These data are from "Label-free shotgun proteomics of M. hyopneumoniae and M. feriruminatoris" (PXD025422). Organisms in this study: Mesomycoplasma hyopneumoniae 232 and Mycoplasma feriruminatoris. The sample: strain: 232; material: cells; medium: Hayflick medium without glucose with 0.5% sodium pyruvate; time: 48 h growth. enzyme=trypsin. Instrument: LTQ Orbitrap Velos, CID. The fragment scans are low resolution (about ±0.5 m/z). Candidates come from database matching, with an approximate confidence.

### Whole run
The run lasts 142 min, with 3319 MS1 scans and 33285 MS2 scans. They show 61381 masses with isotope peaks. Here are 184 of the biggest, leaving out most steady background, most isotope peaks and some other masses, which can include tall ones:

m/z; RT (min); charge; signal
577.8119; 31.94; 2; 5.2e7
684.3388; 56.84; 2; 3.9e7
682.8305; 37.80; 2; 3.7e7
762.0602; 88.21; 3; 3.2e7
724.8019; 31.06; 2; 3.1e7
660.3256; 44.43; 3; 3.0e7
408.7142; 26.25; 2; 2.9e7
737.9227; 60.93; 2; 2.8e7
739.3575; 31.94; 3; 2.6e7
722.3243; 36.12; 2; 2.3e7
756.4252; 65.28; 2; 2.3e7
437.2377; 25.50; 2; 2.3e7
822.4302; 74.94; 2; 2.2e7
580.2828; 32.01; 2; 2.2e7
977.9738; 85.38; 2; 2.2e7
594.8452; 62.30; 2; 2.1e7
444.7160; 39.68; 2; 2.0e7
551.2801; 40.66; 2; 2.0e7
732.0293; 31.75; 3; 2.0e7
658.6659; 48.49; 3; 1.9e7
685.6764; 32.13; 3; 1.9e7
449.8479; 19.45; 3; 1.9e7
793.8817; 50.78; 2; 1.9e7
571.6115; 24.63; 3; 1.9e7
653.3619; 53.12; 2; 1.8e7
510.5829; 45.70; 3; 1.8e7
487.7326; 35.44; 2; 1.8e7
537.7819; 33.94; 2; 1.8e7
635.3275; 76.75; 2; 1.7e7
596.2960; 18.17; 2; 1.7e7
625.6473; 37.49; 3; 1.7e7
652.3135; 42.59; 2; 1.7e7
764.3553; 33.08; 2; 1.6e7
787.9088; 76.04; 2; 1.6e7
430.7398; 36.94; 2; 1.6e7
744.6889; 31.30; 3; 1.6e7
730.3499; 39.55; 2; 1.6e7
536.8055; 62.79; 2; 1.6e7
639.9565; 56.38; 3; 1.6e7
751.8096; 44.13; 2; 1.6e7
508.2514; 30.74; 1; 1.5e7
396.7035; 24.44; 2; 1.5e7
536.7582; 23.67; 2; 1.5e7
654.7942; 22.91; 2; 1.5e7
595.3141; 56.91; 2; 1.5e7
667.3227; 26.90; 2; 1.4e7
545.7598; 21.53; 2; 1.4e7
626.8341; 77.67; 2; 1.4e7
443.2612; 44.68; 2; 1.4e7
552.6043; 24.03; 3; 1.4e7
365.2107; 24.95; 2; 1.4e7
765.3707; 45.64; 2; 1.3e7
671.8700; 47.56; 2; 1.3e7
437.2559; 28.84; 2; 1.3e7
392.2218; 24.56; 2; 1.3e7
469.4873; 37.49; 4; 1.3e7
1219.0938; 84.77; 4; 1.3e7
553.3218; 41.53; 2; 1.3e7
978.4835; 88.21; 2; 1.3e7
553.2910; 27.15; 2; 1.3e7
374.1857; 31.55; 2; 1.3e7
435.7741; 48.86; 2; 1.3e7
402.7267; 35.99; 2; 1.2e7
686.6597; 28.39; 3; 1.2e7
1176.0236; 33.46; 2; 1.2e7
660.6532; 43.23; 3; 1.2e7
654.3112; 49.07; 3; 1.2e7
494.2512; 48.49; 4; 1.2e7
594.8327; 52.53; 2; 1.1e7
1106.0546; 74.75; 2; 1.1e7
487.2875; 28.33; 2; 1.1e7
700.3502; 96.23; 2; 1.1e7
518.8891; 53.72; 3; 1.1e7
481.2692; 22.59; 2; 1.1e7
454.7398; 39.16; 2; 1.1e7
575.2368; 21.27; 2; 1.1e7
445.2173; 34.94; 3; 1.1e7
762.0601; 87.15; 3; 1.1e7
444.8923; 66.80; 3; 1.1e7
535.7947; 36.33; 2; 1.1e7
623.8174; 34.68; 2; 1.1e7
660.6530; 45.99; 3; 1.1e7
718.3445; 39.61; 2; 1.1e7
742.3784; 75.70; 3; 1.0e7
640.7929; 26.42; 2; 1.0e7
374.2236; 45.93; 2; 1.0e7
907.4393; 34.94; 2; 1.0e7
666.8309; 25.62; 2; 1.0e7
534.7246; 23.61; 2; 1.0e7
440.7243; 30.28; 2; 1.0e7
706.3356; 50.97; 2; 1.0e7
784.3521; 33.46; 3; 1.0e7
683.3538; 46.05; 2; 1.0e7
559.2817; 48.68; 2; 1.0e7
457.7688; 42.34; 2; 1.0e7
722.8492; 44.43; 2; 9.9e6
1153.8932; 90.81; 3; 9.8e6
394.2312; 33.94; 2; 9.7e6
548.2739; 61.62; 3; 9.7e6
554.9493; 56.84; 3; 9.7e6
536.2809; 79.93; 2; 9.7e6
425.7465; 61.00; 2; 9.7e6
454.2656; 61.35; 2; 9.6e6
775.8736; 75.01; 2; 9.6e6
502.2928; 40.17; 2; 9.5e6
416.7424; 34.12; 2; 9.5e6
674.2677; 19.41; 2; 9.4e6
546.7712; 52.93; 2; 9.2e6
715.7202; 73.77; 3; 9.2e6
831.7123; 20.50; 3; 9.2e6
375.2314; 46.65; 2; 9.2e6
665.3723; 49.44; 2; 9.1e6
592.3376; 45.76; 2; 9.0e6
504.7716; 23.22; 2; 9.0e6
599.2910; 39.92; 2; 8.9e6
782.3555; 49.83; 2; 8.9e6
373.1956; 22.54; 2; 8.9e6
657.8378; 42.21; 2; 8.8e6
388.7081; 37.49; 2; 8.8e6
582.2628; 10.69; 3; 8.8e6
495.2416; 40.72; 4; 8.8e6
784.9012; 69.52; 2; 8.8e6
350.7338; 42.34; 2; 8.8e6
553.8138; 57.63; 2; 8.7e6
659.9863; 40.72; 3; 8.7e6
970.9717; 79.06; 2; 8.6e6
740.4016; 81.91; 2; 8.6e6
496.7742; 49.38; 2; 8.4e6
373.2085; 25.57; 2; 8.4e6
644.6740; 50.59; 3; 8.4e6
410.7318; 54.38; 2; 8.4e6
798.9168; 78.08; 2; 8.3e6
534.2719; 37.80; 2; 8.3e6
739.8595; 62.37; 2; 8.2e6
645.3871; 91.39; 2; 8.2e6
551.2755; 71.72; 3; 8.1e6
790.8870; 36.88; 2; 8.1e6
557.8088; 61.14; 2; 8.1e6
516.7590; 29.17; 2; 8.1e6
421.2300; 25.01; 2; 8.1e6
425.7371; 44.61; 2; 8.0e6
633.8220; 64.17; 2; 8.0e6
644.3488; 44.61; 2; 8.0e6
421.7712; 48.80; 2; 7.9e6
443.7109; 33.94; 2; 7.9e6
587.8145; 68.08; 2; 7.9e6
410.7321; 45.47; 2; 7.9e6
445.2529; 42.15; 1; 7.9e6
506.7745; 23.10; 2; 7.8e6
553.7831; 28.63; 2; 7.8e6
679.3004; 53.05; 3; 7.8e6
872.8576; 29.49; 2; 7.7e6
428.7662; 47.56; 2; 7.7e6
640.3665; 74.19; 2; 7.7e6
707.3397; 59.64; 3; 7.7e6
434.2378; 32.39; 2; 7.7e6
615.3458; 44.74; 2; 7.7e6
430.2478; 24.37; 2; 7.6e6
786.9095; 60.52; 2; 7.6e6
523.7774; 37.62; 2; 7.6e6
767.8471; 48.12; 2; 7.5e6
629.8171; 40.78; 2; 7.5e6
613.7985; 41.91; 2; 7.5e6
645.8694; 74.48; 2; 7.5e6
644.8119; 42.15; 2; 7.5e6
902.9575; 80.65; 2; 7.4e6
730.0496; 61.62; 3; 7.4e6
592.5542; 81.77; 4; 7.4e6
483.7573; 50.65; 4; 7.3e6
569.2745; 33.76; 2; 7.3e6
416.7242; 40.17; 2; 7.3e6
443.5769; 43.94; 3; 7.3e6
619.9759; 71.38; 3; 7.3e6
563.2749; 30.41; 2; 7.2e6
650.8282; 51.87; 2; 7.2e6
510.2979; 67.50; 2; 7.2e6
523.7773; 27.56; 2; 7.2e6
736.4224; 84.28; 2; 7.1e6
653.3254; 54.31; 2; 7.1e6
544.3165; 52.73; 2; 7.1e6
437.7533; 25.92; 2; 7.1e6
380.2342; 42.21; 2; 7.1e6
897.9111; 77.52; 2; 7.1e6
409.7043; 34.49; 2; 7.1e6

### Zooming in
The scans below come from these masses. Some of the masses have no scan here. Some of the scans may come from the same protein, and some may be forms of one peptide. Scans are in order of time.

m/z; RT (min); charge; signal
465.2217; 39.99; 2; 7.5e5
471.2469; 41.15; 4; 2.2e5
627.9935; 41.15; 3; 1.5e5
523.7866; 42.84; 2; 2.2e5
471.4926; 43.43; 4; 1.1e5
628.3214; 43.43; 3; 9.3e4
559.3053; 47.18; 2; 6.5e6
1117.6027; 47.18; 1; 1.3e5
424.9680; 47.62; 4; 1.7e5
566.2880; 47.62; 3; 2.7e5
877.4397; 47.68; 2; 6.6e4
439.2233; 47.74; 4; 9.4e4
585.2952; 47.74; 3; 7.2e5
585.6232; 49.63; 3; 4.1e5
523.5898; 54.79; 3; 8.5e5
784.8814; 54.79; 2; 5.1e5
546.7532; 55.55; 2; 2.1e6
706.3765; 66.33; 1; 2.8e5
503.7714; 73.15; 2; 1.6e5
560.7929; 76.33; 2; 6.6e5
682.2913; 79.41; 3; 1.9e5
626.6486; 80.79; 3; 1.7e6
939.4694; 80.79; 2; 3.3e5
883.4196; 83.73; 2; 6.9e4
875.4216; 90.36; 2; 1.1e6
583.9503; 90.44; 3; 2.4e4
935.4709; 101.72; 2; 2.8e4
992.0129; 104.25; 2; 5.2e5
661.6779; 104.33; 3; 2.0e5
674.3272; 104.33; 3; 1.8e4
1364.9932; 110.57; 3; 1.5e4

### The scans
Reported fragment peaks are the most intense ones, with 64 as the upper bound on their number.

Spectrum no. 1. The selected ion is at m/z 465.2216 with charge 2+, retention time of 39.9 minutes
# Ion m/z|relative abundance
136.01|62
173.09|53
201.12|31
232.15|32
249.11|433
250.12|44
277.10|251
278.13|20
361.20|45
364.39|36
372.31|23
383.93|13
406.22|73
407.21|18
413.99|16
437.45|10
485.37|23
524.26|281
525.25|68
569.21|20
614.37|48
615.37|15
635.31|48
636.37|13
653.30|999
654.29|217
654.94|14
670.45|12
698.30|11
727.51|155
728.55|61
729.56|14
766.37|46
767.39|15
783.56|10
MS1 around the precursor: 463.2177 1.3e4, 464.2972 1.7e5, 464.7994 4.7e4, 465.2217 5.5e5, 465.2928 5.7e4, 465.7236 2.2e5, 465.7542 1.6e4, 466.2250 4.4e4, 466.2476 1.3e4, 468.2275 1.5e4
ID: YLEYEGR
Confidence in the match: near certain
Other possibilities: none
Peak assignments:
ion	m/z
y2 +GR	232.15
y3 +E	361.20
y4 +Y	524.26
y5 +E	653.30
y6 +L	766.37
b2 +YL	277.10
b3 +E	406.22
b5 +YE	698.30
y5-H2O	635.31
a2	249.11
b3 M+1	407.21
y4 M+1	525.25
y5 M+1	654.29
y6 M+1	767.39

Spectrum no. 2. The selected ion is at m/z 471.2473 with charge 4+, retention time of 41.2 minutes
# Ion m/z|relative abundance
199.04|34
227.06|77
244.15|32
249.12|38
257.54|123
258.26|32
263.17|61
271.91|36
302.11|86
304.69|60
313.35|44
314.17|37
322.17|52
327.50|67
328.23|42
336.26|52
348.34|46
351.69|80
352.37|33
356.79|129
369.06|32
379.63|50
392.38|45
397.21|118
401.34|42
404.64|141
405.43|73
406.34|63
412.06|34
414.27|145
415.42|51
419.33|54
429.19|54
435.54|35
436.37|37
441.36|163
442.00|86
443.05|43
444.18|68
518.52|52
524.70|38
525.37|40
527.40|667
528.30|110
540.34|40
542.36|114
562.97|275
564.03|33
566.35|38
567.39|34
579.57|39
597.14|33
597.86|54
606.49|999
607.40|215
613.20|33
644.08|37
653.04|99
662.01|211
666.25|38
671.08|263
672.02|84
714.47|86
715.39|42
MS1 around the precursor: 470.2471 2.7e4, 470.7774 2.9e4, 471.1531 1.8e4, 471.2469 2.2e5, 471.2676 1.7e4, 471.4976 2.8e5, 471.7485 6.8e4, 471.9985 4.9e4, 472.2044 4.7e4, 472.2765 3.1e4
ID: GKDQLESALIDHNGEKK
Confidence in the match: near certain
Other possibilities: none
Peak assignments:
ion	m/z
y6++	356.79
y7++ +D	414.27
y9++ +LI	527.40
y10++ +A	562.97
y11++ +S	606.49
y12++ +E	671.08
b4	429.19
b5 +L	542.36
y12-H2O++	662.01

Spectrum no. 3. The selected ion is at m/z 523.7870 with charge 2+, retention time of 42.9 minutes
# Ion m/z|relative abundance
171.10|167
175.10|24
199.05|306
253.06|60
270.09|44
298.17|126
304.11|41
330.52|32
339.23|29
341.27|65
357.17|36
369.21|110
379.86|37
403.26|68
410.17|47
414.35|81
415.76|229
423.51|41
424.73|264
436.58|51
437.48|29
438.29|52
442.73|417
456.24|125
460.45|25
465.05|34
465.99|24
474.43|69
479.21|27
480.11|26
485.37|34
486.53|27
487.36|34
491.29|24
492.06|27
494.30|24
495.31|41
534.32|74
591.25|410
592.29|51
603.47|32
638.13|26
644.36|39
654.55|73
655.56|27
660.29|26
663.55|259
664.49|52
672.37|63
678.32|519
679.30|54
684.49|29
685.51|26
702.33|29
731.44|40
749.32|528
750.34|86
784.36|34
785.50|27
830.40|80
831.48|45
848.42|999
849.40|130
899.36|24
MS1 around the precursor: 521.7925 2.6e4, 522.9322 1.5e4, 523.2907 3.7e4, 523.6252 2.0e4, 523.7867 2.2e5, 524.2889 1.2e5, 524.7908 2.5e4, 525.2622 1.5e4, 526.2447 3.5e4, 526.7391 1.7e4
ID: VVVASGMVER
Confidence in the match: near certain
Other possibilities: none
Peak assignments:
ion	m/z
y1 +R	175.10
y2 +E	304.11
y3 +V	403.26
y4 +M	534.32
y5 +G	591.25
y6 +S	678.32
y7 +A	749.32
y8 +V	848.42
y8++	424.73
b2 +VV	199.05
b3 +V	298.17
b4 +A	369.21
b5 +S	456.24
b7 +GM	644.36
y6-H2O	660.29
y8-H2O	830.40
y8-H2O++	415.76
b5-H2O	438.29
b6-H2O	495.31
a2	171.10
a3	270.09
a4	341.27
y5 M+1	592.29
y6 M+1	679.30
y7 M+1	750.34
y8-H2O M+1	831.48
y8 M+1	849.40

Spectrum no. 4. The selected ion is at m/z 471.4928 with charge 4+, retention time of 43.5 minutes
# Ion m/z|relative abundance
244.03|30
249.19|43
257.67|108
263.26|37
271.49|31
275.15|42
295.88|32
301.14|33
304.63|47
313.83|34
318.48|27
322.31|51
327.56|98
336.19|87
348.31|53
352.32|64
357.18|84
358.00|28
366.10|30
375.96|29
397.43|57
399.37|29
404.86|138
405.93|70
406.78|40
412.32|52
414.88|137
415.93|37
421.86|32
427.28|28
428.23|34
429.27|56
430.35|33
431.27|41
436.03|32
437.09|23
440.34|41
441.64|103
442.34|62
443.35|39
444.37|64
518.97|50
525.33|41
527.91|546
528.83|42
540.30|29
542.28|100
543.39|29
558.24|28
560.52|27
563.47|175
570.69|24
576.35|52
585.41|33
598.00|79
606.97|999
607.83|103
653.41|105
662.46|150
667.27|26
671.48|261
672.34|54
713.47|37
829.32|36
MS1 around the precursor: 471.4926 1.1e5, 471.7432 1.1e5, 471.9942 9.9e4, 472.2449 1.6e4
Relative to scan 2, this peptide measures about 0.98 Da heavier. Shared peaks include that scan's b4, b5, y6++, y10++ and y11++.
ID: GKDQLESALIDHN(deam)GEKK
Confidence in the match: very likely
Other possibilities: none
Peak assignments:
ion	m/z
y5	576.35
y6 +H	713.47
y6++	357.18
y7++ +D	414.88
y9++ +LI	527.91
y10++ +A	563.47
y11++ +S	606.97
b3 +GKD	301.14
b4 +Q	429.27
b5 +L	542.28
b6++ +E	336.19
y12-H2O++	662.46
b6-H2O	653.41
b6 or y12++	671.48
b5 M+1	543.39

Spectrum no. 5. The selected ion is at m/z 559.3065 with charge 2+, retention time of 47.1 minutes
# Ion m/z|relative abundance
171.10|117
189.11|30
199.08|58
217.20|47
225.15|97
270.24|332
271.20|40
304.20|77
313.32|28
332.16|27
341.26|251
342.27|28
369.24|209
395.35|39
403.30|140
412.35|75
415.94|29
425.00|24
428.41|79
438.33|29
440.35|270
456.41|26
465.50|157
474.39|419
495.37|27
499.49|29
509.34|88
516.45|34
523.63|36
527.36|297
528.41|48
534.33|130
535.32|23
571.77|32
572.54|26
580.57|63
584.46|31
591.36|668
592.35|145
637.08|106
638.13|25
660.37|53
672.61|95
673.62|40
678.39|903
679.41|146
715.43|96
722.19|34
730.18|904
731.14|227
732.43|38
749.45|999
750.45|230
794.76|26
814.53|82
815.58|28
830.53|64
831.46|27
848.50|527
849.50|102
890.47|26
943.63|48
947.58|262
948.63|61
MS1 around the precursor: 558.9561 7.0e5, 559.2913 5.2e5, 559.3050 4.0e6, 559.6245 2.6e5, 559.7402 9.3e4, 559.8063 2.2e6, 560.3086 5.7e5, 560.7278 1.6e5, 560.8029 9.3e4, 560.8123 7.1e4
Compared with scan 3, the neutral mass is about 71.04 Da heavier. Shared peaks include scan 3's y2, y3, y4, y5, y6, y7 and y8. Moved by the same mass: that scan's b2 to 270.24 (b3 here), b3 to 369.24 (b4 here), b4 to 440.35 (b5 here), b5 to 527.36 (b6 here), b7 to 715.43 (b8 here).
ID: AVVVASGMVER
Confidence in the match: near certain
Other possibilities: none
Peak assignments:
ion	m/z
y2 +ER	304.20
y3 +V	403.30
y4 +M	534.33
y5 +G	591.36
y6 +S	678.39
y7 +A	749.45
y8 +V	848.50
y9 +V	947.58
y9++	474.39
b2 +AV	171.10
b3 +V	270.24
b4 +V	369.24
b5 +A	440.35
b6 +S	527.36
b7 +G	584.46
b8 +M	715.43
b9 +V	814.53
b10 +E	943.63
y6-H2O	660.37
y7-NH3	732.43
y8-H2O	830.53
y9-H2O++	465.50
b6-H2O	509.34
a4	341.26
a5	412.35
b6 M+1	528.41
y4 M+1	535.32
y5 M+1	592.35
y6 M+1	679.41
y7 M+1	750.45
b9 M+1	815.58
y8 M+1	849.50
y9 M+1	948.63

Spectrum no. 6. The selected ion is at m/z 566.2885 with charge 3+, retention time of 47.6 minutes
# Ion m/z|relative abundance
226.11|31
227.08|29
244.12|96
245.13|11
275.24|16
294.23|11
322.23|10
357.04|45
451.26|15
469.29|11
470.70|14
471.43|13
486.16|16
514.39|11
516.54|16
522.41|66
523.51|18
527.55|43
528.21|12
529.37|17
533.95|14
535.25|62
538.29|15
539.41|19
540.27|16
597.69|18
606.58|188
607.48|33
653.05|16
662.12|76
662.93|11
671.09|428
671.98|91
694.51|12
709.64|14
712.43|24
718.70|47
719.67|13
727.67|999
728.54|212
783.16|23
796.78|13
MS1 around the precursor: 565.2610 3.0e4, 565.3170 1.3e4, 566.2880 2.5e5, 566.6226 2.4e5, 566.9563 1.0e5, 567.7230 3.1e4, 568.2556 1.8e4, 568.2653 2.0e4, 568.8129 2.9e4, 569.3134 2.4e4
Against scan 2, the neutral mass is about 185.12 Da lighter. Recurring here: that scan's y9++, y11++ and y12++. Shifted by that mass: scan 2's b4 to 244.12 (b2 here), b5 to 357.04 (b3 here).
ID: DQLESALIDHNGEKK
Confidence in the match: near certain
Other possibilities: none
Peak assignments:
ion	m/z
y6	712.43
y9++ +LID	527.55
y11++ +SA	606.58
y12++ +E	671.09
y13++ +L	727.67
b2 +DQ	244.12
b3 +L	357.04
b2-H2O	226.11

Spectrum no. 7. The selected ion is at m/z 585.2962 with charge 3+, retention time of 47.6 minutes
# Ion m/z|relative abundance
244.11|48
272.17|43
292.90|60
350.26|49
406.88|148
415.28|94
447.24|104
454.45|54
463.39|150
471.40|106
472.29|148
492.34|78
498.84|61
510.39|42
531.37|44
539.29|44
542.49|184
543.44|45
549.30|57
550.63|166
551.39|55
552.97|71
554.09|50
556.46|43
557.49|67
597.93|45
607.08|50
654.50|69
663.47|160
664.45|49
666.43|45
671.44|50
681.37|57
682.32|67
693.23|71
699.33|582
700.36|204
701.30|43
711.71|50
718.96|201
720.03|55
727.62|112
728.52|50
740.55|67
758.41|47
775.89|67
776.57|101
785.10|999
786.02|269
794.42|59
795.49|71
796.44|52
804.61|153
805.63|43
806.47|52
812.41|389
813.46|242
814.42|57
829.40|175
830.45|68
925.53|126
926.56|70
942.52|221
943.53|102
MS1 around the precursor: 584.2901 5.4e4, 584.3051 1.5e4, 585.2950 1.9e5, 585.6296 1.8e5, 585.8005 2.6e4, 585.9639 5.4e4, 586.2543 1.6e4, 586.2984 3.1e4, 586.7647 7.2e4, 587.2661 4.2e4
Relative to scan 2, the neutral mass is about 128.09 Da lighter. Shifted by that mass, divided by the ion's charge: scan 2's y9++ to 463.39 (y8++ here), y10++ to 498.84 (y9++ here), y11++ to 542.49 (y10++ here).
ID: GKDQLESALIDHNGEK
Confidence in the match: near certain
Other possibilities: none
Peak assignments:
ion	m/z
y4	447.24
y6 +DH	699.33
y7 +I	812.41
y8 +L	925.53
y8++	463.39
y9++ +A	498.84
y10++ +S	542.49
y12++ +LE	663.47
y13++ +Q	727.62
y14++ +D	785.10
b6	671.44
b7 +S	758.41
b8 +A	829.40
b8++	415.28
b9 +L	942.52
b15++	804.61
y6-NH3	682.32
y7-H2O	794.42
y7++ or b8-NH3++	406.88
y6 M+1	700.36
y7 M+1	813.46
b8 M+1	830.45
y8 M+1	926.56
b9 M+1	943.53

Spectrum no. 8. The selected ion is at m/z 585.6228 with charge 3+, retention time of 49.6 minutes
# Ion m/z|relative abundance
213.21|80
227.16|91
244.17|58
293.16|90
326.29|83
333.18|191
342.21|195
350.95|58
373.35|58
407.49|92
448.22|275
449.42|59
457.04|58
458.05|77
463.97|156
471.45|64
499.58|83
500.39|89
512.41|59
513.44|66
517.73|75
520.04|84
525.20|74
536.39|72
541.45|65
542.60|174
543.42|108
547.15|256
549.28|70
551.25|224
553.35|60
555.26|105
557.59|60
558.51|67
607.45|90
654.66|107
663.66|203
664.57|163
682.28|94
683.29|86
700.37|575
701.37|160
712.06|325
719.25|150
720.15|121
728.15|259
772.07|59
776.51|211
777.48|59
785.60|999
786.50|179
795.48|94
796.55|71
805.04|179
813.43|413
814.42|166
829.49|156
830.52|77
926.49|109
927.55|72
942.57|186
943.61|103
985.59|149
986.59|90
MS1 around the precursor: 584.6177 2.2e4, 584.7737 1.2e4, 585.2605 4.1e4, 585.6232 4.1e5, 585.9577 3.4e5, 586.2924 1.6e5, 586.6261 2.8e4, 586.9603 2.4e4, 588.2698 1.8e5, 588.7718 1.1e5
Compared with scan 7, the neutral mass is about 0.98 Da heavier. Shared peaks include that scan's b8, b9 and b15++.
ID: GKDQLESALIDHN(deam)GEK
Confidence in the match: near certain
Other possibilities: none
Peak assignments:
ion	m/z
y3 +GEK	333.18
y4 +N(deam)	448.22
y5++ +H	293.16
y6 +D	700.37
y6++	350.95
y7 +I	813.43
y7++	407.49
y8 +L	926.49
y8++	463.97
y9++ +A	499.58
y11++ +ES	607.45
y13++ +QL	728.15
y14++ +D	785.60
b8	829.49
b9 +L	942.57
b12++ +IDH	654.66
b13++ +N(deam)	712.06
b15++ +GE	805.04
y4 M+1	449.42
y6 M+1	701.37
y7 M+1	814.42
b8 M+1	830.52
y8 M+1	927.55
b9 M+1	943.61

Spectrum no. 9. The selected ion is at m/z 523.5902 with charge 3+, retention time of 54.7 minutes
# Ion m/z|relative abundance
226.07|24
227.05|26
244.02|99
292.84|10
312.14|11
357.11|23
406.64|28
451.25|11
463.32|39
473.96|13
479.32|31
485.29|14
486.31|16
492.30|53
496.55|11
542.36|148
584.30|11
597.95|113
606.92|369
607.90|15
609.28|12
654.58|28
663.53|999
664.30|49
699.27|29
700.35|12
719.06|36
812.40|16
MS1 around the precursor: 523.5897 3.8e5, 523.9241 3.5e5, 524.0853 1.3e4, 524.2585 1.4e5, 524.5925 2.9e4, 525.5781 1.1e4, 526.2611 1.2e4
Against scan 6, this peptide measures about 128.09 Da lighter. Recurring here: scan 6's b2 and b3. Shifted by that mass, divided by the ion's charge: scan 6's y6 to 584.30 (y5 here), y9++ to 463.32 (y8++ here), y11++ to 542.36 (y10++ here), y12++ to 606.92 (y11++ here), y13++ to 663.53 (y12++ here).
ID: DQLESALIDHNGEK
Confidence in the match: near certain
Other possibilities: none
Peak assignments:
ion	m/z
y5	584.30
y6 +D	699.27
y7 +I	812.40
y7++	406.64
y8++ +L	463.32
y10++ +SA	542.36
y11++ +E	606.92
y12++ +L	663.53
b2 +DQ	244.02
b3 +L	357.11
y11-H2O++	597.95
b2-H2O	226.07
b2-NH3	227.05
y6 M+1	700.35

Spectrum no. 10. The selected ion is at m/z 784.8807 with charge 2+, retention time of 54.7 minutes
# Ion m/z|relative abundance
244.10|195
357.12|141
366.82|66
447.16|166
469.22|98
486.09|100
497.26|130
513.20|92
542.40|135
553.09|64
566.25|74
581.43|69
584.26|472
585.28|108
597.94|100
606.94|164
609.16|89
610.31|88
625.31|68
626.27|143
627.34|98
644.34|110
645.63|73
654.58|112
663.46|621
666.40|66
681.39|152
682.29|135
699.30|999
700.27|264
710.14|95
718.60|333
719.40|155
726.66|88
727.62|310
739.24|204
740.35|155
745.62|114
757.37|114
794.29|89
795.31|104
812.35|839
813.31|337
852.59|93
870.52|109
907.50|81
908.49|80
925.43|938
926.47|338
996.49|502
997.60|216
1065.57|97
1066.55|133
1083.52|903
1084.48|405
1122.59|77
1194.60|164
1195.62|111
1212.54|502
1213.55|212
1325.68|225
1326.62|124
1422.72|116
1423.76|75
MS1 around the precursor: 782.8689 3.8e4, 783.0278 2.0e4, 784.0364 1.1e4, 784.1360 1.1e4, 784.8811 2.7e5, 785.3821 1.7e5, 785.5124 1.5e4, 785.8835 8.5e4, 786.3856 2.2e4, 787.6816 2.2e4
The same neutral mass as scan 9, at another charge and at about the same time. Recurring here: scan 9's b2, b3, y5, y6, y7, y10++, y11++ and y12++.
ID: DQLESALIDHNGEK
Confidence in the match: near certain
Other possibilities: none
Peak assignments:
ion	m/z
y4	447.16
y5 +H	584.26
y6 +D	699.30
y7 +I	812.35
y8 +L	925.43
y9 +A	996.49
y10 +S	1083.52
y10++	542.40
y11 +E	1212.54
y11++	606.94
y12 +L	1325.68
y12++	663.46
y13++ +Q	727.62
b2 +DQ	244.10
b3 +L	357.12
b4 +E	486.09
b6 +SA	644.34
b7 +L	757.37
b8 +I	870.52
b10 +DH	1122.59
b13 +NGE	1422.72
y5-H2O	566.25
y7-NH3	795.31
y8-H2O	907.50
y10-H2O	1065.57
y10-NH3	1066.55
y11-H2O	1194.60
y11-H2O++	597.94
b4-NH3	469.22
b6-H2O	626.27
b7-H2O	739.24
y5 M+1	585.28
y6 M+1	700.27
y7 M+1	813.31
y8 M+1	926.47
y9 M+1	997.60
y10 M+1	1084.48
y11-H2O M+1	1195.62
y11 M+1	1213.55
y12 M+1	1326.62
b13 M+1	1423.76

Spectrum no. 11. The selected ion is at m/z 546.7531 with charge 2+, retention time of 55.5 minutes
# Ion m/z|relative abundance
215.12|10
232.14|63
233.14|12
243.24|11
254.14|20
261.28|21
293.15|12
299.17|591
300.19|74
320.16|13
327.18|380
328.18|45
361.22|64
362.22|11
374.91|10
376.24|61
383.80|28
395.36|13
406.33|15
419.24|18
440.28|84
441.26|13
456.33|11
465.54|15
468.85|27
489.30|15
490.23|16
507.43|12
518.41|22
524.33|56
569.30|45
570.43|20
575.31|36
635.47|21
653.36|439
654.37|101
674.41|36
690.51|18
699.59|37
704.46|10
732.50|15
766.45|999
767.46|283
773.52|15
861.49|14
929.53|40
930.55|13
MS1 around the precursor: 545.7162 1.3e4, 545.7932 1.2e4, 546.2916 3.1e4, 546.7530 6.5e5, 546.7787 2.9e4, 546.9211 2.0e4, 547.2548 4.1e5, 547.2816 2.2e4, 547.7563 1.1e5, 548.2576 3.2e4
Against scan 1, the neutral mass is about 163.06 Da heavier. Shared peaks include scan 1's y2, y3, y4, y5 and y6. Moved by the same mass: scan 1's b2 to 440.28 (b3 here), b3 to 569.30 (b4 here).
ID: YYLEYEGR
Confidence in the match: near certain
Other possibilities: none
Peak assignments:
ion	m/z
y2 +GR	232.14
y3 +E	361.22
y4 +Y	524.33
y5 +E	653.36
y6 +L	766.45
y6++	383.80
y7 +Y	929.53
b2 +YY	327.18
b3 +L	440.28
b4 +E	569.30
y5-H2O	635.47
a2	299.17
y3 M+1	362.22
b3 M+1	441.26
b4 M+1	570.43
y5 M+1	654.37
y6 M+1	767.46
y7 M+1	930.55

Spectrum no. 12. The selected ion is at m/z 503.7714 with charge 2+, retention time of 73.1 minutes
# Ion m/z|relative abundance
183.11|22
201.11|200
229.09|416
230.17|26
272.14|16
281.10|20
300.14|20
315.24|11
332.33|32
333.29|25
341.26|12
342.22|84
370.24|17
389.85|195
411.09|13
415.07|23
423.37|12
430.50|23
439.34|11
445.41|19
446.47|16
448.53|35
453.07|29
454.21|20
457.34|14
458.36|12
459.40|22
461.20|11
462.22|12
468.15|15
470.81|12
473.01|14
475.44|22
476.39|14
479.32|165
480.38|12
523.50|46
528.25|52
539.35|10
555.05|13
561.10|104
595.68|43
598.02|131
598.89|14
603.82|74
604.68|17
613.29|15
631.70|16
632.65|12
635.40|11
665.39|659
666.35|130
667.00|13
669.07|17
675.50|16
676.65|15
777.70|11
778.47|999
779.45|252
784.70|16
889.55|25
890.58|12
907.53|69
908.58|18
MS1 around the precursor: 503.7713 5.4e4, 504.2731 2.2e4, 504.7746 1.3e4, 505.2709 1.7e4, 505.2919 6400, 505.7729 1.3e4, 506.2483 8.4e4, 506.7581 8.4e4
ID: VEIWFNAK
Confidence in the match: near certain
Other possibilities: none
Peak assignments:
ion	m/z
y3 +NAK	332.33
y4 +F	479.32
y5 +W	665.39
y6 +I	778.47
y6++	389.85
y7 +E	907.53
b2 +VE	229.09
b3 +I	342.22
b4 +W	528.25
y7-H2O	889.55
a2 or y2-NH3	201.11
y4 M+1	480.38
y5 M+1	666.35
y6 M+1	779.45
y7-H2O M+1	890.58
y7 M+1	908.58

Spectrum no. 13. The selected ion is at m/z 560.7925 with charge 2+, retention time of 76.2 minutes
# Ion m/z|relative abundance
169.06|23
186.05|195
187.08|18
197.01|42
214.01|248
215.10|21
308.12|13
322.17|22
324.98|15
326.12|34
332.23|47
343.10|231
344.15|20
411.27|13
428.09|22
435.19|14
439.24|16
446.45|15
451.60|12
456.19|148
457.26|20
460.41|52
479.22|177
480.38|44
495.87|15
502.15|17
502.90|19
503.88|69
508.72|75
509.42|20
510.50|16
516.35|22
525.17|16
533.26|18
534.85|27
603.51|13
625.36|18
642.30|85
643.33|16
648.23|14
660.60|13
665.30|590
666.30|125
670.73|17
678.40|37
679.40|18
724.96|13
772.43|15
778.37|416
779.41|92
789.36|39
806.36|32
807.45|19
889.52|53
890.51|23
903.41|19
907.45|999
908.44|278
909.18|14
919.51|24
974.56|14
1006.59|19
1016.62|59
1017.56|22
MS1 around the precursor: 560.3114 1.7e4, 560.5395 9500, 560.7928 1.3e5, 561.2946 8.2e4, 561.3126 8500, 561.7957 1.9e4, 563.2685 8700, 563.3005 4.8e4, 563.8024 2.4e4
Relative to scan 12, the neutral mass is about 114.04 Da heavier. Recurring here: that scan's y3, y4, y5, y6 and y7. Shifted by that mass: that scan's b2 to 343.10 (b3 here), b3 to 456.19 (b4 here), b4 to 642.30 (b5 here).
ID: NVEIWFNAK
Confidence in the match: near certain
Other possibilities: none
Peak assignments:
ion	m/z
y3 +NAK	332.23
y4 +F	479.22
y5 +W	665.30
y6 +I	778.37
y7 +E	907.45
y8++ +V	503.88
b2 +NV	214.01
b3 +E	343.10
b4 +I	456.19
b5 +W	642.30
b6 +F	789.36
y7-H2O	889.52
b2-NH3	197.01
b3-NH3	326.12
a2	186.05
b4 M+1	457.26
y4 M+1	480.38
b5 M+1	643.33
y5 M+1	666.30
y6 M+1	779.41
y7-H2O M+1	890.51
y7 M+1	908.44

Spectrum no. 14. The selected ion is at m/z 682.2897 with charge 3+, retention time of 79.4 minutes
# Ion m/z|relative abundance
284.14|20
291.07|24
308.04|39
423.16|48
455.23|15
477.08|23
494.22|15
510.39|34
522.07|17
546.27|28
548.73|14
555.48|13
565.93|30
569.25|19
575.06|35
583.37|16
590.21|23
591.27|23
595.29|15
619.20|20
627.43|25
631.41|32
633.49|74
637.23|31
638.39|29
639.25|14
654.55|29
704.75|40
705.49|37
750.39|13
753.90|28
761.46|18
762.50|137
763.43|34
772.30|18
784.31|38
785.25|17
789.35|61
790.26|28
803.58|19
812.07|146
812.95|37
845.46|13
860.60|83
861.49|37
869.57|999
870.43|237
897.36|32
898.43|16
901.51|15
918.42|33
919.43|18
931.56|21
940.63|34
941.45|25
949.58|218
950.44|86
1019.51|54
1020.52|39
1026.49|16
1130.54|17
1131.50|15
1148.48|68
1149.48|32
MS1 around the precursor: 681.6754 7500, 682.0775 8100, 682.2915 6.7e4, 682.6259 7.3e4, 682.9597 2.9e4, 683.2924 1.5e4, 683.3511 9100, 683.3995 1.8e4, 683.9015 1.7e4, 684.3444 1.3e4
ID: FC(cam)DVDFIETENEFDHK
Confidence in the match: near certain
Other possibilities: none
Peak assignments:
ion	m/z
y2 +HK	284.14
y4 +FD	546.27
y6 +NE	789.35
y7 +E	918.42
y8 +T	1019.51
y8++	510.39
y9 +E	1148.48
y10++ +I	631.41
y11++ +F	704.75
y12++ +D	762.50
y13++ +V	812.07
y14++ +D	869.57
y15++ +C(cam)	949.58
b2 +FC(cam)	308.04
b3 +D	423.16
b5 +VD	637.23
b6 +F	784.31
b7 +I	897.36
y14-H2O++	860.60
b6 M+1	785.25
y6 M+1	790.26
b7 M+1	898.43
y7 M+1	919.43
y8 M+1	1020.52
y9 M+1	1149.48

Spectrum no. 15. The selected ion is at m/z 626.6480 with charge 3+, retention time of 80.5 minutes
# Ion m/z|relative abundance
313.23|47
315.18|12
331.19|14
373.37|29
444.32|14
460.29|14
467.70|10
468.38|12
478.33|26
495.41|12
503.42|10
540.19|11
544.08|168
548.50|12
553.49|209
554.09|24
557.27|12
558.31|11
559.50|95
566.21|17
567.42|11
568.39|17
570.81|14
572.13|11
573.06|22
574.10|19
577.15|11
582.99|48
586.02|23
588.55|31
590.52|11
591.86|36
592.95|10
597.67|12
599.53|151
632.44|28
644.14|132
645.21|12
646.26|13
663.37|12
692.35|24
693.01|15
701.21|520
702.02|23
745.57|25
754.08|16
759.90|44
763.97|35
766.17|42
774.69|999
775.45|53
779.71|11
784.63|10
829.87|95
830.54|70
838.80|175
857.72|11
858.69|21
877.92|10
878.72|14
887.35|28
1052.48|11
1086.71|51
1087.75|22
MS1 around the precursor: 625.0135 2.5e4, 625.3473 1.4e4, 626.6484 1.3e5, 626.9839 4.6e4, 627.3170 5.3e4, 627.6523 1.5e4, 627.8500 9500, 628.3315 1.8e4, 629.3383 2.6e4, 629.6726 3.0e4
ID: DSQFNAEPMLIEDLKK
Confidence in the match: near certain
Other possibilities: none
Peak assignments:
ion	m/z
y5	632.44
y6 +I	745.57
y6++	373.37
y7 +L	858.69
y9 +PM	1086.71
y9++	544.08
y11++ +AE	644.14
y12++ +N	701.21
y13++ +F	774.69
y14++ +Q	838.80
y14+++	559.50
y15+++ +S	588.55
b4	478.33
y10-H2O++	599.53
y14-H2O+++	553.49
b3-H2O	313.23
y14-H2O++ or y14-NH3++	829.87
y9 M+1	1087.75

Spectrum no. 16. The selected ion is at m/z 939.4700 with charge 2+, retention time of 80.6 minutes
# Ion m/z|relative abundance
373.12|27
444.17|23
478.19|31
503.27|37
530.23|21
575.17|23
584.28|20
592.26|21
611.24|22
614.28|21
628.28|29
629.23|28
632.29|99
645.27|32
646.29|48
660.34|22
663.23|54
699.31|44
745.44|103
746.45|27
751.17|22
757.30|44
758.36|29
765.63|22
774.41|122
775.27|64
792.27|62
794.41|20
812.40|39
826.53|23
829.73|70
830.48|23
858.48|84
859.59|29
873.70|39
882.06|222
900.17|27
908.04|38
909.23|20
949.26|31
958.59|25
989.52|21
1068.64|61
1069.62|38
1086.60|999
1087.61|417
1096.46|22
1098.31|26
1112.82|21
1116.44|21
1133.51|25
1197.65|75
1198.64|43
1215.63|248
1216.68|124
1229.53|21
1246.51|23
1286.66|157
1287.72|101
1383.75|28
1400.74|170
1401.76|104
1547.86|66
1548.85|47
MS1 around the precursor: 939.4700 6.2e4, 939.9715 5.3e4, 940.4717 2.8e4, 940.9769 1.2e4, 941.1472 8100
Same neutral mass as scan 15, at another charge and at about the same time. The peaks in common include that scan's b4, y5, y6, y7 and y9.
ID: DSQFNAEPMLIEDLKK
Confidence in the match: near certain
Other possibilities: none
Peak assignments:
ion	m/z
y4	503.27
y5 +E	632.29
y6 +I	745.44
y7 +L	858.48
y8 +M	989.52
y9 +P	1086.60
y10 +E	1215.63
y11 +A	1286.66
y12 +N	1400.74
y13 +F	1547.86
y15++ +SQ	882.06
b4	478.19
b5 +N	592.26
b6 +A	663.23
b7 +E	792.27
b10 +PML	1133.51
b11 +I	1246.51
y5-H2O	614.28
y9-H2O	1068.64
y10-H2O	1197.65
y12-NH3	1383.75
b5-NH3	575.17
b6-H2O	645.27
b6-NH3	646.29
b10-NH3	1116.44
b11-NH3	1229.53
y13++ or b7-H2O	774.41
y6 M+1	746.45
y7 M+1	859.59
y9 M+1	1087.61
y10 M+1	1216.68
y11 M+1	1287.72
y12 M+1	1401.76
y13 M+1	1548.85

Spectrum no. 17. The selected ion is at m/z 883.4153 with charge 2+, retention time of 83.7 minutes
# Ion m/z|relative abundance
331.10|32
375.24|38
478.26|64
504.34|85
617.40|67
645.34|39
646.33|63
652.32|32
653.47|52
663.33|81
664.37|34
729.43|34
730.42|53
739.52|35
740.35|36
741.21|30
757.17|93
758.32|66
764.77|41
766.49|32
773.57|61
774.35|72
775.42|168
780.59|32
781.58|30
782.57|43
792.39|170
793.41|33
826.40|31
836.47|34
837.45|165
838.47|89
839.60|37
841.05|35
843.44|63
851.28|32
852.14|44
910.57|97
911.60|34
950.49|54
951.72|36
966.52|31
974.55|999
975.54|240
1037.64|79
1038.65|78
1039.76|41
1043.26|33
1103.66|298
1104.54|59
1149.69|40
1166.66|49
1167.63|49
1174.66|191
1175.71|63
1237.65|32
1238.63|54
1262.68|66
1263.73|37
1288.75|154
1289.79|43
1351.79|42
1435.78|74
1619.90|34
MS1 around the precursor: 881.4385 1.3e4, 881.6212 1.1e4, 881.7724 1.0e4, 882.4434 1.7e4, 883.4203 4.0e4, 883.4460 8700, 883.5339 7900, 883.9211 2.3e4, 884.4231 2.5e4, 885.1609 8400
Against scan 15, the neutral mass is about 112.11 Da lighter. The peaks in common include scan 15's b4. Moved by the same mass, divided by the ion's charge: scan 15's y9 to 974.55 (y8 here), y14++ to 782.57 (y13++ here).
ID: DSQFNAEPM(ox)LIEDLK
Confidence in the match: near certain
Other possibilities: none
Peak assignments:
ion	m/z
y3 +DLK	375.24
y4 +E	504.34
y5 +I	617.40
y6 +L	730.42
y8 +PM(ox)	974.55
y9 +E	1103.66
y10 +A	1174.66
y11 +N	1288.75
y12 +F	1435.78
y13++ +Q	782.57
b3 +DSQ	331.10
b4 +F	478.26
b6 +NA	663.33
b7 +E	792.39
b10 +PM(ox)L	1149.69
b11 +I	1262.68
b14 +EDL	1619.90
b6-H2O	645.34
b6-NH3	646.33
b7-H2O	774.35
b7-NH3	775.42
b6 M+1	664.37
b7 M+1	793.41
y8 M+1	975.54
y9 M+1	1104.54
y10 M+1	1175.71
b11 M+1	1263.73
y11 M+1	1289.79

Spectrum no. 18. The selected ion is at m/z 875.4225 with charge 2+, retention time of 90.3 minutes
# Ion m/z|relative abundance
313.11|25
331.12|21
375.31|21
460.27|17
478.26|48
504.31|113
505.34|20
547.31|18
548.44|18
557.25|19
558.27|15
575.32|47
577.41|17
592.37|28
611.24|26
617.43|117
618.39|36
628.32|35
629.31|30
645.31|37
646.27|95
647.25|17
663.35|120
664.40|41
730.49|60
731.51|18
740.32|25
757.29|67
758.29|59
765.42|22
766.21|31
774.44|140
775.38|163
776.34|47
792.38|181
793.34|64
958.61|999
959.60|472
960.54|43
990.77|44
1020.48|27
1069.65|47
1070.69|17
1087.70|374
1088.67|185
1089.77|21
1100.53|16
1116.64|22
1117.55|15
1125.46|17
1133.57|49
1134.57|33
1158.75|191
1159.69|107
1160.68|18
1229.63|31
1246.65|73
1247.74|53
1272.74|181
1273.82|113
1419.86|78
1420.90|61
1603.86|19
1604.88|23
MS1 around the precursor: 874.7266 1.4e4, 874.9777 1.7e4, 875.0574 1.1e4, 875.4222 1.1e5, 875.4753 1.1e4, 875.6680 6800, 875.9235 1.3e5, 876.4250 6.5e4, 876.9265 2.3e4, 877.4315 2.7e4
Relative to scan 17, the neutral mass is about 15.99 Da lighter. Shared peaks include that scan's b3, b4, b6, b7, y3, y4, y5 and y6. Shifted by that mass: that scan's b10 to 1133.57, b11 to 1246.65, b14 to 1603.86, y8 to 958.61, y9 to 1087.70.
ID: DSQFNAEPMLIEDLK
Confidence in the match: near certain
Other possibilities: none
Peak assignments:
ion	m/z
y3 +DLK	375.31
y4 +E	504.31
y5 +I	617.43
y6 +L	730.49
y8 +PM	958.61
y9 +E	1087.70
y10 +A	1158.75
y11 +N	1272.74
y12 +F	1419.86
b3 +DSQ	331.12
b4 +F	478.26
b5 +N	592.37
b6 +A	663.35
b7 +E	792.38
b9 +PM	1020.48
b10 +L	1133.57
b11 +I	1246.65
b14 +EDL	1603.86
y9-H2O	1069.65
y13-H2O++	765.42
b3-H2O	313.11
b4-H2O	460.27
b5-NH3	575.32
b6-H2O	645.31
b6-NH3	646.27
b7-NH3	775.38
b10-NH3	1116.64
b11-NH3	1229.63
y13++ or b7-H2O	774.44
y4 M+1	505.34
y5 M+1	618.39
b6-NH3 M+1	647.25
b6 M+1	664.40
y6 M+1	731.51
b7-NH3 M+1	776.34
b7 M+1	793.34
y8 M+1	959.60
y9 M+1	1088.67
b10-NH3 M+1	1117.55
b10 M+1	1134.57
y10 M+1	1159.69
b11 M+1	1247.74
y11 M+1	1273.82
y12 M+1	1420.90
b14 M+1	1604.88

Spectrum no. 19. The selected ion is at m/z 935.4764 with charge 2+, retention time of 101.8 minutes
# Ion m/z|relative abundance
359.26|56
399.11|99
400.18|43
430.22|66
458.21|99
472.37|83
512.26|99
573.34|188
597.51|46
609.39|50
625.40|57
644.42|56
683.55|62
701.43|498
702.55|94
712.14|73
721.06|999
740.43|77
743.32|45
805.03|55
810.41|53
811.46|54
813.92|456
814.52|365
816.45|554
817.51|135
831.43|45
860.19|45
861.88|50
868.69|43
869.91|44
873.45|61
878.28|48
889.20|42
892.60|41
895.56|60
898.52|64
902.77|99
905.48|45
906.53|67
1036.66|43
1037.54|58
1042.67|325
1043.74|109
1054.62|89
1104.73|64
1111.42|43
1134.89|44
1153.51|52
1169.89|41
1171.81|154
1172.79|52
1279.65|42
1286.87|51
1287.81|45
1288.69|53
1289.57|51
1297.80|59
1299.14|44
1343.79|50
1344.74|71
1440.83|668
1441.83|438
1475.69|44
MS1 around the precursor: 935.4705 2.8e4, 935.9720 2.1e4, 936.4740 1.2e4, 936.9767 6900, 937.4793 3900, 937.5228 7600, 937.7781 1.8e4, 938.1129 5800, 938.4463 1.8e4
ID: ENWPGDEIIDGATLALR
Confidence in the match: near certain
Other possibilities: none
Peak assignments:
ion	m/z
y3 +ALR	359.26
y4 +L	472.37
y5 +T	573.34
y6 +A	644.42
y7 +G	701.43
y8 +D	816.45
y10 +II	1042.67
y11 +E	1171.81
y12 +D	1286.87
y13 +G	1343.79
y14 +P	1440.83
y14++	721.06
y15++ +W	813.92
b3 +ENW	430.22
b9	1054.62
y7-H2O	683.55
b7-H2O	810.41
b7-NH3	811.46
b9-H2O	1036.66
b9-NH3	1037.54
b12-H2O	1279.65
y7 M+1	702.55
y8 M+1	817.51
y10 M+1	1043.74
y11 M+1	1172.79
y12 M+1	1287.81
y14 M+1	1441.83

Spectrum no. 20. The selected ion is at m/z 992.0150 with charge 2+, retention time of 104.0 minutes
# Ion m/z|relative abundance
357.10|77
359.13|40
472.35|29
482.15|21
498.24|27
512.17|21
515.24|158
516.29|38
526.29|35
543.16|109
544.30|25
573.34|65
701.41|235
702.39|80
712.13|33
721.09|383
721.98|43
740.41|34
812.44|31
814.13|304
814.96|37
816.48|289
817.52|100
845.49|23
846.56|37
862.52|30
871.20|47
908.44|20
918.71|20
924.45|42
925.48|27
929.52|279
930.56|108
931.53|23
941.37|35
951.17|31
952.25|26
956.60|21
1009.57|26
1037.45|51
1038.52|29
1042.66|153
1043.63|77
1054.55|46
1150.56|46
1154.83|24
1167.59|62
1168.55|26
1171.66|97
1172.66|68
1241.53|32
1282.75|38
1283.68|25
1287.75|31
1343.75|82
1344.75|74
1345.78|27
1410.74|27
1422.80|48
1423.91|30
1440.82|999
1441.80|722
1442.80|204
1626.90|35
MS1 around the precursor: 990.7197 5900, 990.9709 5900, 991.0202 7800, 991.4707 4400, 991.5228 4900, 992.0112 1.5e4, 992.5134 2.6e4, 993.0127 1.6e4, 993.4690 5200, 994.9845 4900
Against scan 19, the neutral mass is about 113.08 Da heavier. Recurring here: that scan's y7, y8, y10, y11, y13, y14, y14++ and y15++. Shifted by that mass: scan 19's b3 to 543.16 (b4 here), b9 to 1167.59 (b10 here).
ID: IENWPGDEIIDGATLALR
Confidence in the match: near certain
Other possibilities: none
Peak assignments:
ion	m/z
y3 +ALR	359.13
y4 +L	472.35
y5 +T	573.34
y7 +GA	701.41
y8 +D	816.48
y9 +I	929.52
y10 +I	1042.66
y11 +E	1171.66
y13 +GD	1343.75
y14 +P	1440.82
y14++	721.09
y15 +W	1626.90
y15++	814.13
b3 +IEN	357.10
b4 +W	543.16
b7 +PGD	812.44
b8 +E	941.37
b9 +I	1054.55
b10 +I	1167.59
b13 +DGA	1410.74
y14-H2O	1422.80
b4-NH3	526.29
b8-NH3	924.45
b9-NH3	1037.45
b10-NH3	1150.56
a4	515.24
b4 M+1	544.30
y7 M+1	702.39
y8 M+1	817.52
b8-NH3 M+1	925.48
y9 M+1	930.56
b9-NH3 M+1	1038.52
y10 M+1	1043.63
b10 M+1	1168.55
y11 M+1	1172.66
y13 M+1	1344.75
y14-H2O M+1	1423.91
y14 M+1	1441.80

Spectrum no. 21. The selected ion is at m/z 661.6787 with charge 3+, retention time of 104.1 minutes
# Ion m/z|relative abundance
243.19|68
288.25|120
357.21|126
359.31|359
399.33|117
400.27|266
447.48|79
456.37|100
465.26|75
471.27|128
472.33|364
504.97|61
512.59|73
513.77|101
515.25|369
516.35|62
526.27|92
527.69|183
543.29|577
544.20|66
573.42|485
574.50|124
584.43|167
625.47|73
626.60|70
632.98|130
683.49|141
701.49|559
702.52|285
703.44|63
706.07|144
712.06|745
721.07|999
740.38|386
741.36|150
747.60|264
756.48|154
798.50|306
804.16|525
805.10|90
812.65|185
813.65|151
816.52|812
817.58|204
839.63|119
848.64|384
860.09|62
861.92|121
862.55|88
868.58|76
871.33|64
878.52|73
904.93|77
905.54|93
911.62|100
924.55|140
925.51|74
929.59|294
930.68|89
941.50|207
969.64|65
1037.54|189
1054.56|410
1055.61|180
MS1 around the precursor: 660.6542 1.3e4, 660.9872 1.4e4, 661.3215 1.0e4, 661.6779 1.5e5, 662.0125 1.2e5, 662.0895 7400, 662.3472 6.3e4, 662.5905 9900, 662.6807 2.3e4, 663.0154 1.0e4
Same neutral mass as scan 20, in a different charge state and at about the same time. The peaks in common include scan 20's b9, y3, y4, y5, y7, y8, y9 and y14++.
ID: IENWPGDEIIDGATLALR
Confidence in the match: near certain
Other possibilities: none
Peak assignments:
ion	m/z
y2 +LR	288.25
y3 +A	359.31
y4 +L	472.33
y5 +T	573.42
y7 +GA	701.49
y8 +D	816.52
y9 +I	929.59
y9++	465.26
y14++	721.07
y16++ +NW	871.33
b2 +IE	243.19
b3 +N	357.21
b4 +W	543.29
b8	941.50
b9 +I	1054.56
b9++	527.69
b10++ +I	584.43
b13++ +DGA	706.07
b14++ +T	756.48
b16++ +LA	848.64
b17++ +L	904.93
y7-H2O	683.49
y8-H2O	798.50
y9-H2O	911.62
y9-H2O++	456.37
b4-NH3	526.27
b9-NH3	1037.54
b11-H2O++	632.98
b14-H2O++	747.60
b15-H2O++	804.16
b16-H2O++	839.63
b4 M+1	544.20
y5 M+1	574.50
y7 M+1	702.52
y8 M+1	817.58
y9 M+1	930.68
b9 M+1	1055.61

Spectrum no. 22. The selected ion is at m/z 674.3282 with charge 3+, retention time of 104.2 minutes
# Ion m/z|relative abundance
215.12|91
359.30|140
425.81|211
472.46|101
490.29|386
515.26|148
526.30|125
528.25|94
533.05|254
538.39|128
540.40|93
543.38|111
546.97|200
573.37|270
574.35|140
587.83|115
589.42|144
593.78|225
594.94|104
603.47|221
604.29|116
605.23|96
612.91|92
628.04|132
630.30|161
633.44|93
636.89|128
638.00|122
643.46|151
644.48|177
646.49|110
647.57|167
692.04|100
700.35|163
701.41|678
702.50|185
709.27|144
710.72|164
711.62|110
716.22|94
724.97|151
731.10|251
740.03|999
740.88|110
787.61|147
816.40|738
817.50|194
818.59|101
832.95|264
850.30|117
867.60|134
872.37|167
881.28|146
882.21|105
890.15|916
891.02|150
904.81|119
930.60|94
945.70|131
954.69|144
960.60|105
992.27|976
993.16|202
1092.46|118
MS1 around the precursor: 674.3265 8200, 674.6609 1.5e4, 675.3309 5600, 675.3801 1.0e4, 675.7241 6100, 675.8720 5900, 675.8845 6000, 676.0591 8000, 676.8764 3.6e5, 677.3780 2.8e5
Against scan 20, the neutral mass is about 37.95 Da heavier. The peaks in common include scan 20's b4, y3, y4, y5, y7 and y8. Moved by the same mass, divided by the ion's charge: that scan's b7 to 850.30, b9 to 1092.46, y14++ to 740.03, y15++ to 832.95.
ID: IENWPGDEIIDGATLALR + a calcium ion in place of two protons (+37.947 Da) (site open)
Confidence in the match: very likely
Other possibilities: none
Peak assignments:
ion	m/z
y3 +ALR	359.30
y4 +L	472.46
y5 +T	573.37
y6 +A	644.48
y7 +G	701.41
y8 +D	816.40
y14++	740.03
y15++ +W	832.95
y16++ +N	890.15
y17++ +E	954.69
b4	543.38
b7 +PGD(ca)	850.30
b8++ +E	490.29
b9 +I	1092.46
b9++	546.97
b10++ +I	603.47
b13++ +DGA	724.97
b16++ +TLA	867.60
a2	215.12
y7 M+1	702.50
y8 M+1	817.50

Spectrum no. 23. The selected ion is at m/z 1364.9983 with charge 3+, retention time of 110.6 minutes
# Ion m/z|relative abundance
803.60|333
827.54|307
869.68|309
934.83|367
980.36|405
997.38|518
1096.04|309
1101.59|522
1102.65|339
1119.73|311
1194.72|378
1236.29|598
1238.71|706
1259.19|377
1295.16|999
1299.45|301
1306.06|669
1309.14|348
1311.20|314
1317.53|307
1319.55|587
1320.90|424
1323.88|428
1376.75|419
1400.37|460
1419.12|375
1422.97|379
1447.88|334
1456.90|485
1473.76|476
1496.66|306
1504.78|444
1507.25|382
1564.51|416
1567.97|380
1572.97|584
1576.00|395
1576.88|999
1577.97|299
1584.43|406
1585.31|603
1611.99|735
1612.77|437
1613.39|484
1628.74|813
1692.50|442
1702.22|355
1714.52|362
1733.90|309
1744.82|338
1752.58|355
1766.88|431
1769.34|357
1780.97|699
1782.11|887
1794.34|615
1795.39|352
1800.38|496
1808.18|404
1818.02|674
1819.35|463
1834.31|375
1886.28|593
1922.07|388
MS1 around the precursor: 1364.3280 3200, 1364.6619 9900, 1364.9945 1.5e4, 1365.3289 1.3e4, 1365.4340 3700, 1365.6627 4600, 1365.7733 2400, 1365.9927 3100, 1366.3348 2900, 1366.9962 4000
ID: unknown

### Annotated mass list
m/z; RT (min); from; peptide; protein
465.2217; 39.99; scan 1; YLEYEGR; trxB
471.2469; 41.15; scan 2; GKDQLESALIDHNGEKK; trxB
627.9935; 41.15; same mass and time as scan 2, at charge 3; GKDQLESALIDHNGEKK; trxB
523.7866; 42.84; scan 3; VVVASGMVER; trxB
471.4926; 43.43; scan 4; GKDQLESALIDHN(deam)GEKK; trxB
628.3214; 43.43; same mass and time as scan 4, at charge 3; GKDQLESALIDHN(deam)GEKK; trxB
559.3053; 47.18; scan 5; AVVVASGMVER; trxB
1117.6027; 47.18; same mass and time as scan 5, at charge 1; AVVVASGMVER; trxB
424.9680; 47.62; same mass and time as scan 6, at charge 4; DQLESALIDHNGEKK; trxB
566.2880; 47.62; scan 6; DQLESALIDHNGEKK; trxB
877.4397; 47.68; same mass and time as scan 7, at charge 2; GKDQLESALIDHNGEK; trxB
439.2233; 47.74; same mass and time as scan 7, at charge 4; GKDQLESALIDHNGEK; trxB
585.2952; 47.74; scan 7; GKDQLESALIDHNGEK; trxB
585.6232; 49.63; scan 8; GKDQLESALIDHN(deam)GEK; trxB
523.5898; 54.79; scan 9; DQLESALIDHNGEK; trxB
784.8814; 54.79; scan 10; DQLESALIDHNGEK; trxB
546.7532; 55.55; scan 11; YYLEYEGR; trxB
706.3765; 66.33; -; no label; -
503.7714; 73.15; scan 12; VEIWFNAK; trxB
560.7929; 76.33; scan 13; NVEIWFNAK; trxB
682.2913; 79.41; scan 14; FC(cam)DVDFIETENEFDHK; trxB
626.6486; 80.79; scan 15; DSQFNAEPMLIEDLKK; trxB
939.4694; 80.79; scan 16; DSQFNAEPMLIEDLKK; trxB
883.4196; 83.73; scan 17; DSQFNAEPM(ox)LIEDLK; trxB
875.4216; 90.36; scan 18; DSQFNAEPMLIEDLK; trxB
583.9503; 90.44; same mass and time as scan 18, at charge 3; DSQFNAEPMLIEDLK; trxB
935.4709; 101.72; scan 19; ENWPGDEIIDGATLALR; trxB
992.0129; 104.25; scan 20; IENWPGDEIIDGATLALR; trxB
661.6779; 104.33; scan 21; IENWPGDEIIDGATLALR; trxB
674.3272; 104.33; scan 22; IENWPGDEIIDGATLALR + a calcium ion in place of two protons (+37.947 Da) (site open); trxB
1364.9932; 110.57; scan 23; no label; -

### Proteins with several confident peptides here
- Scans 1, 2, 3, 4, 5, 6, 7, 8, 9, 10, 11, 12, 13, 14, 15, 16, 17, 18, 19, 20, 21 and 22: 15 peptides of Thioredoxin reductase (trxB, Q601C1, Mesomycoplasma hyopneumoniae). These scans cover residues 47-64, 78-93, 106-116, 123-130, 177-192, 195-203 and 209-225 of its 305 residues.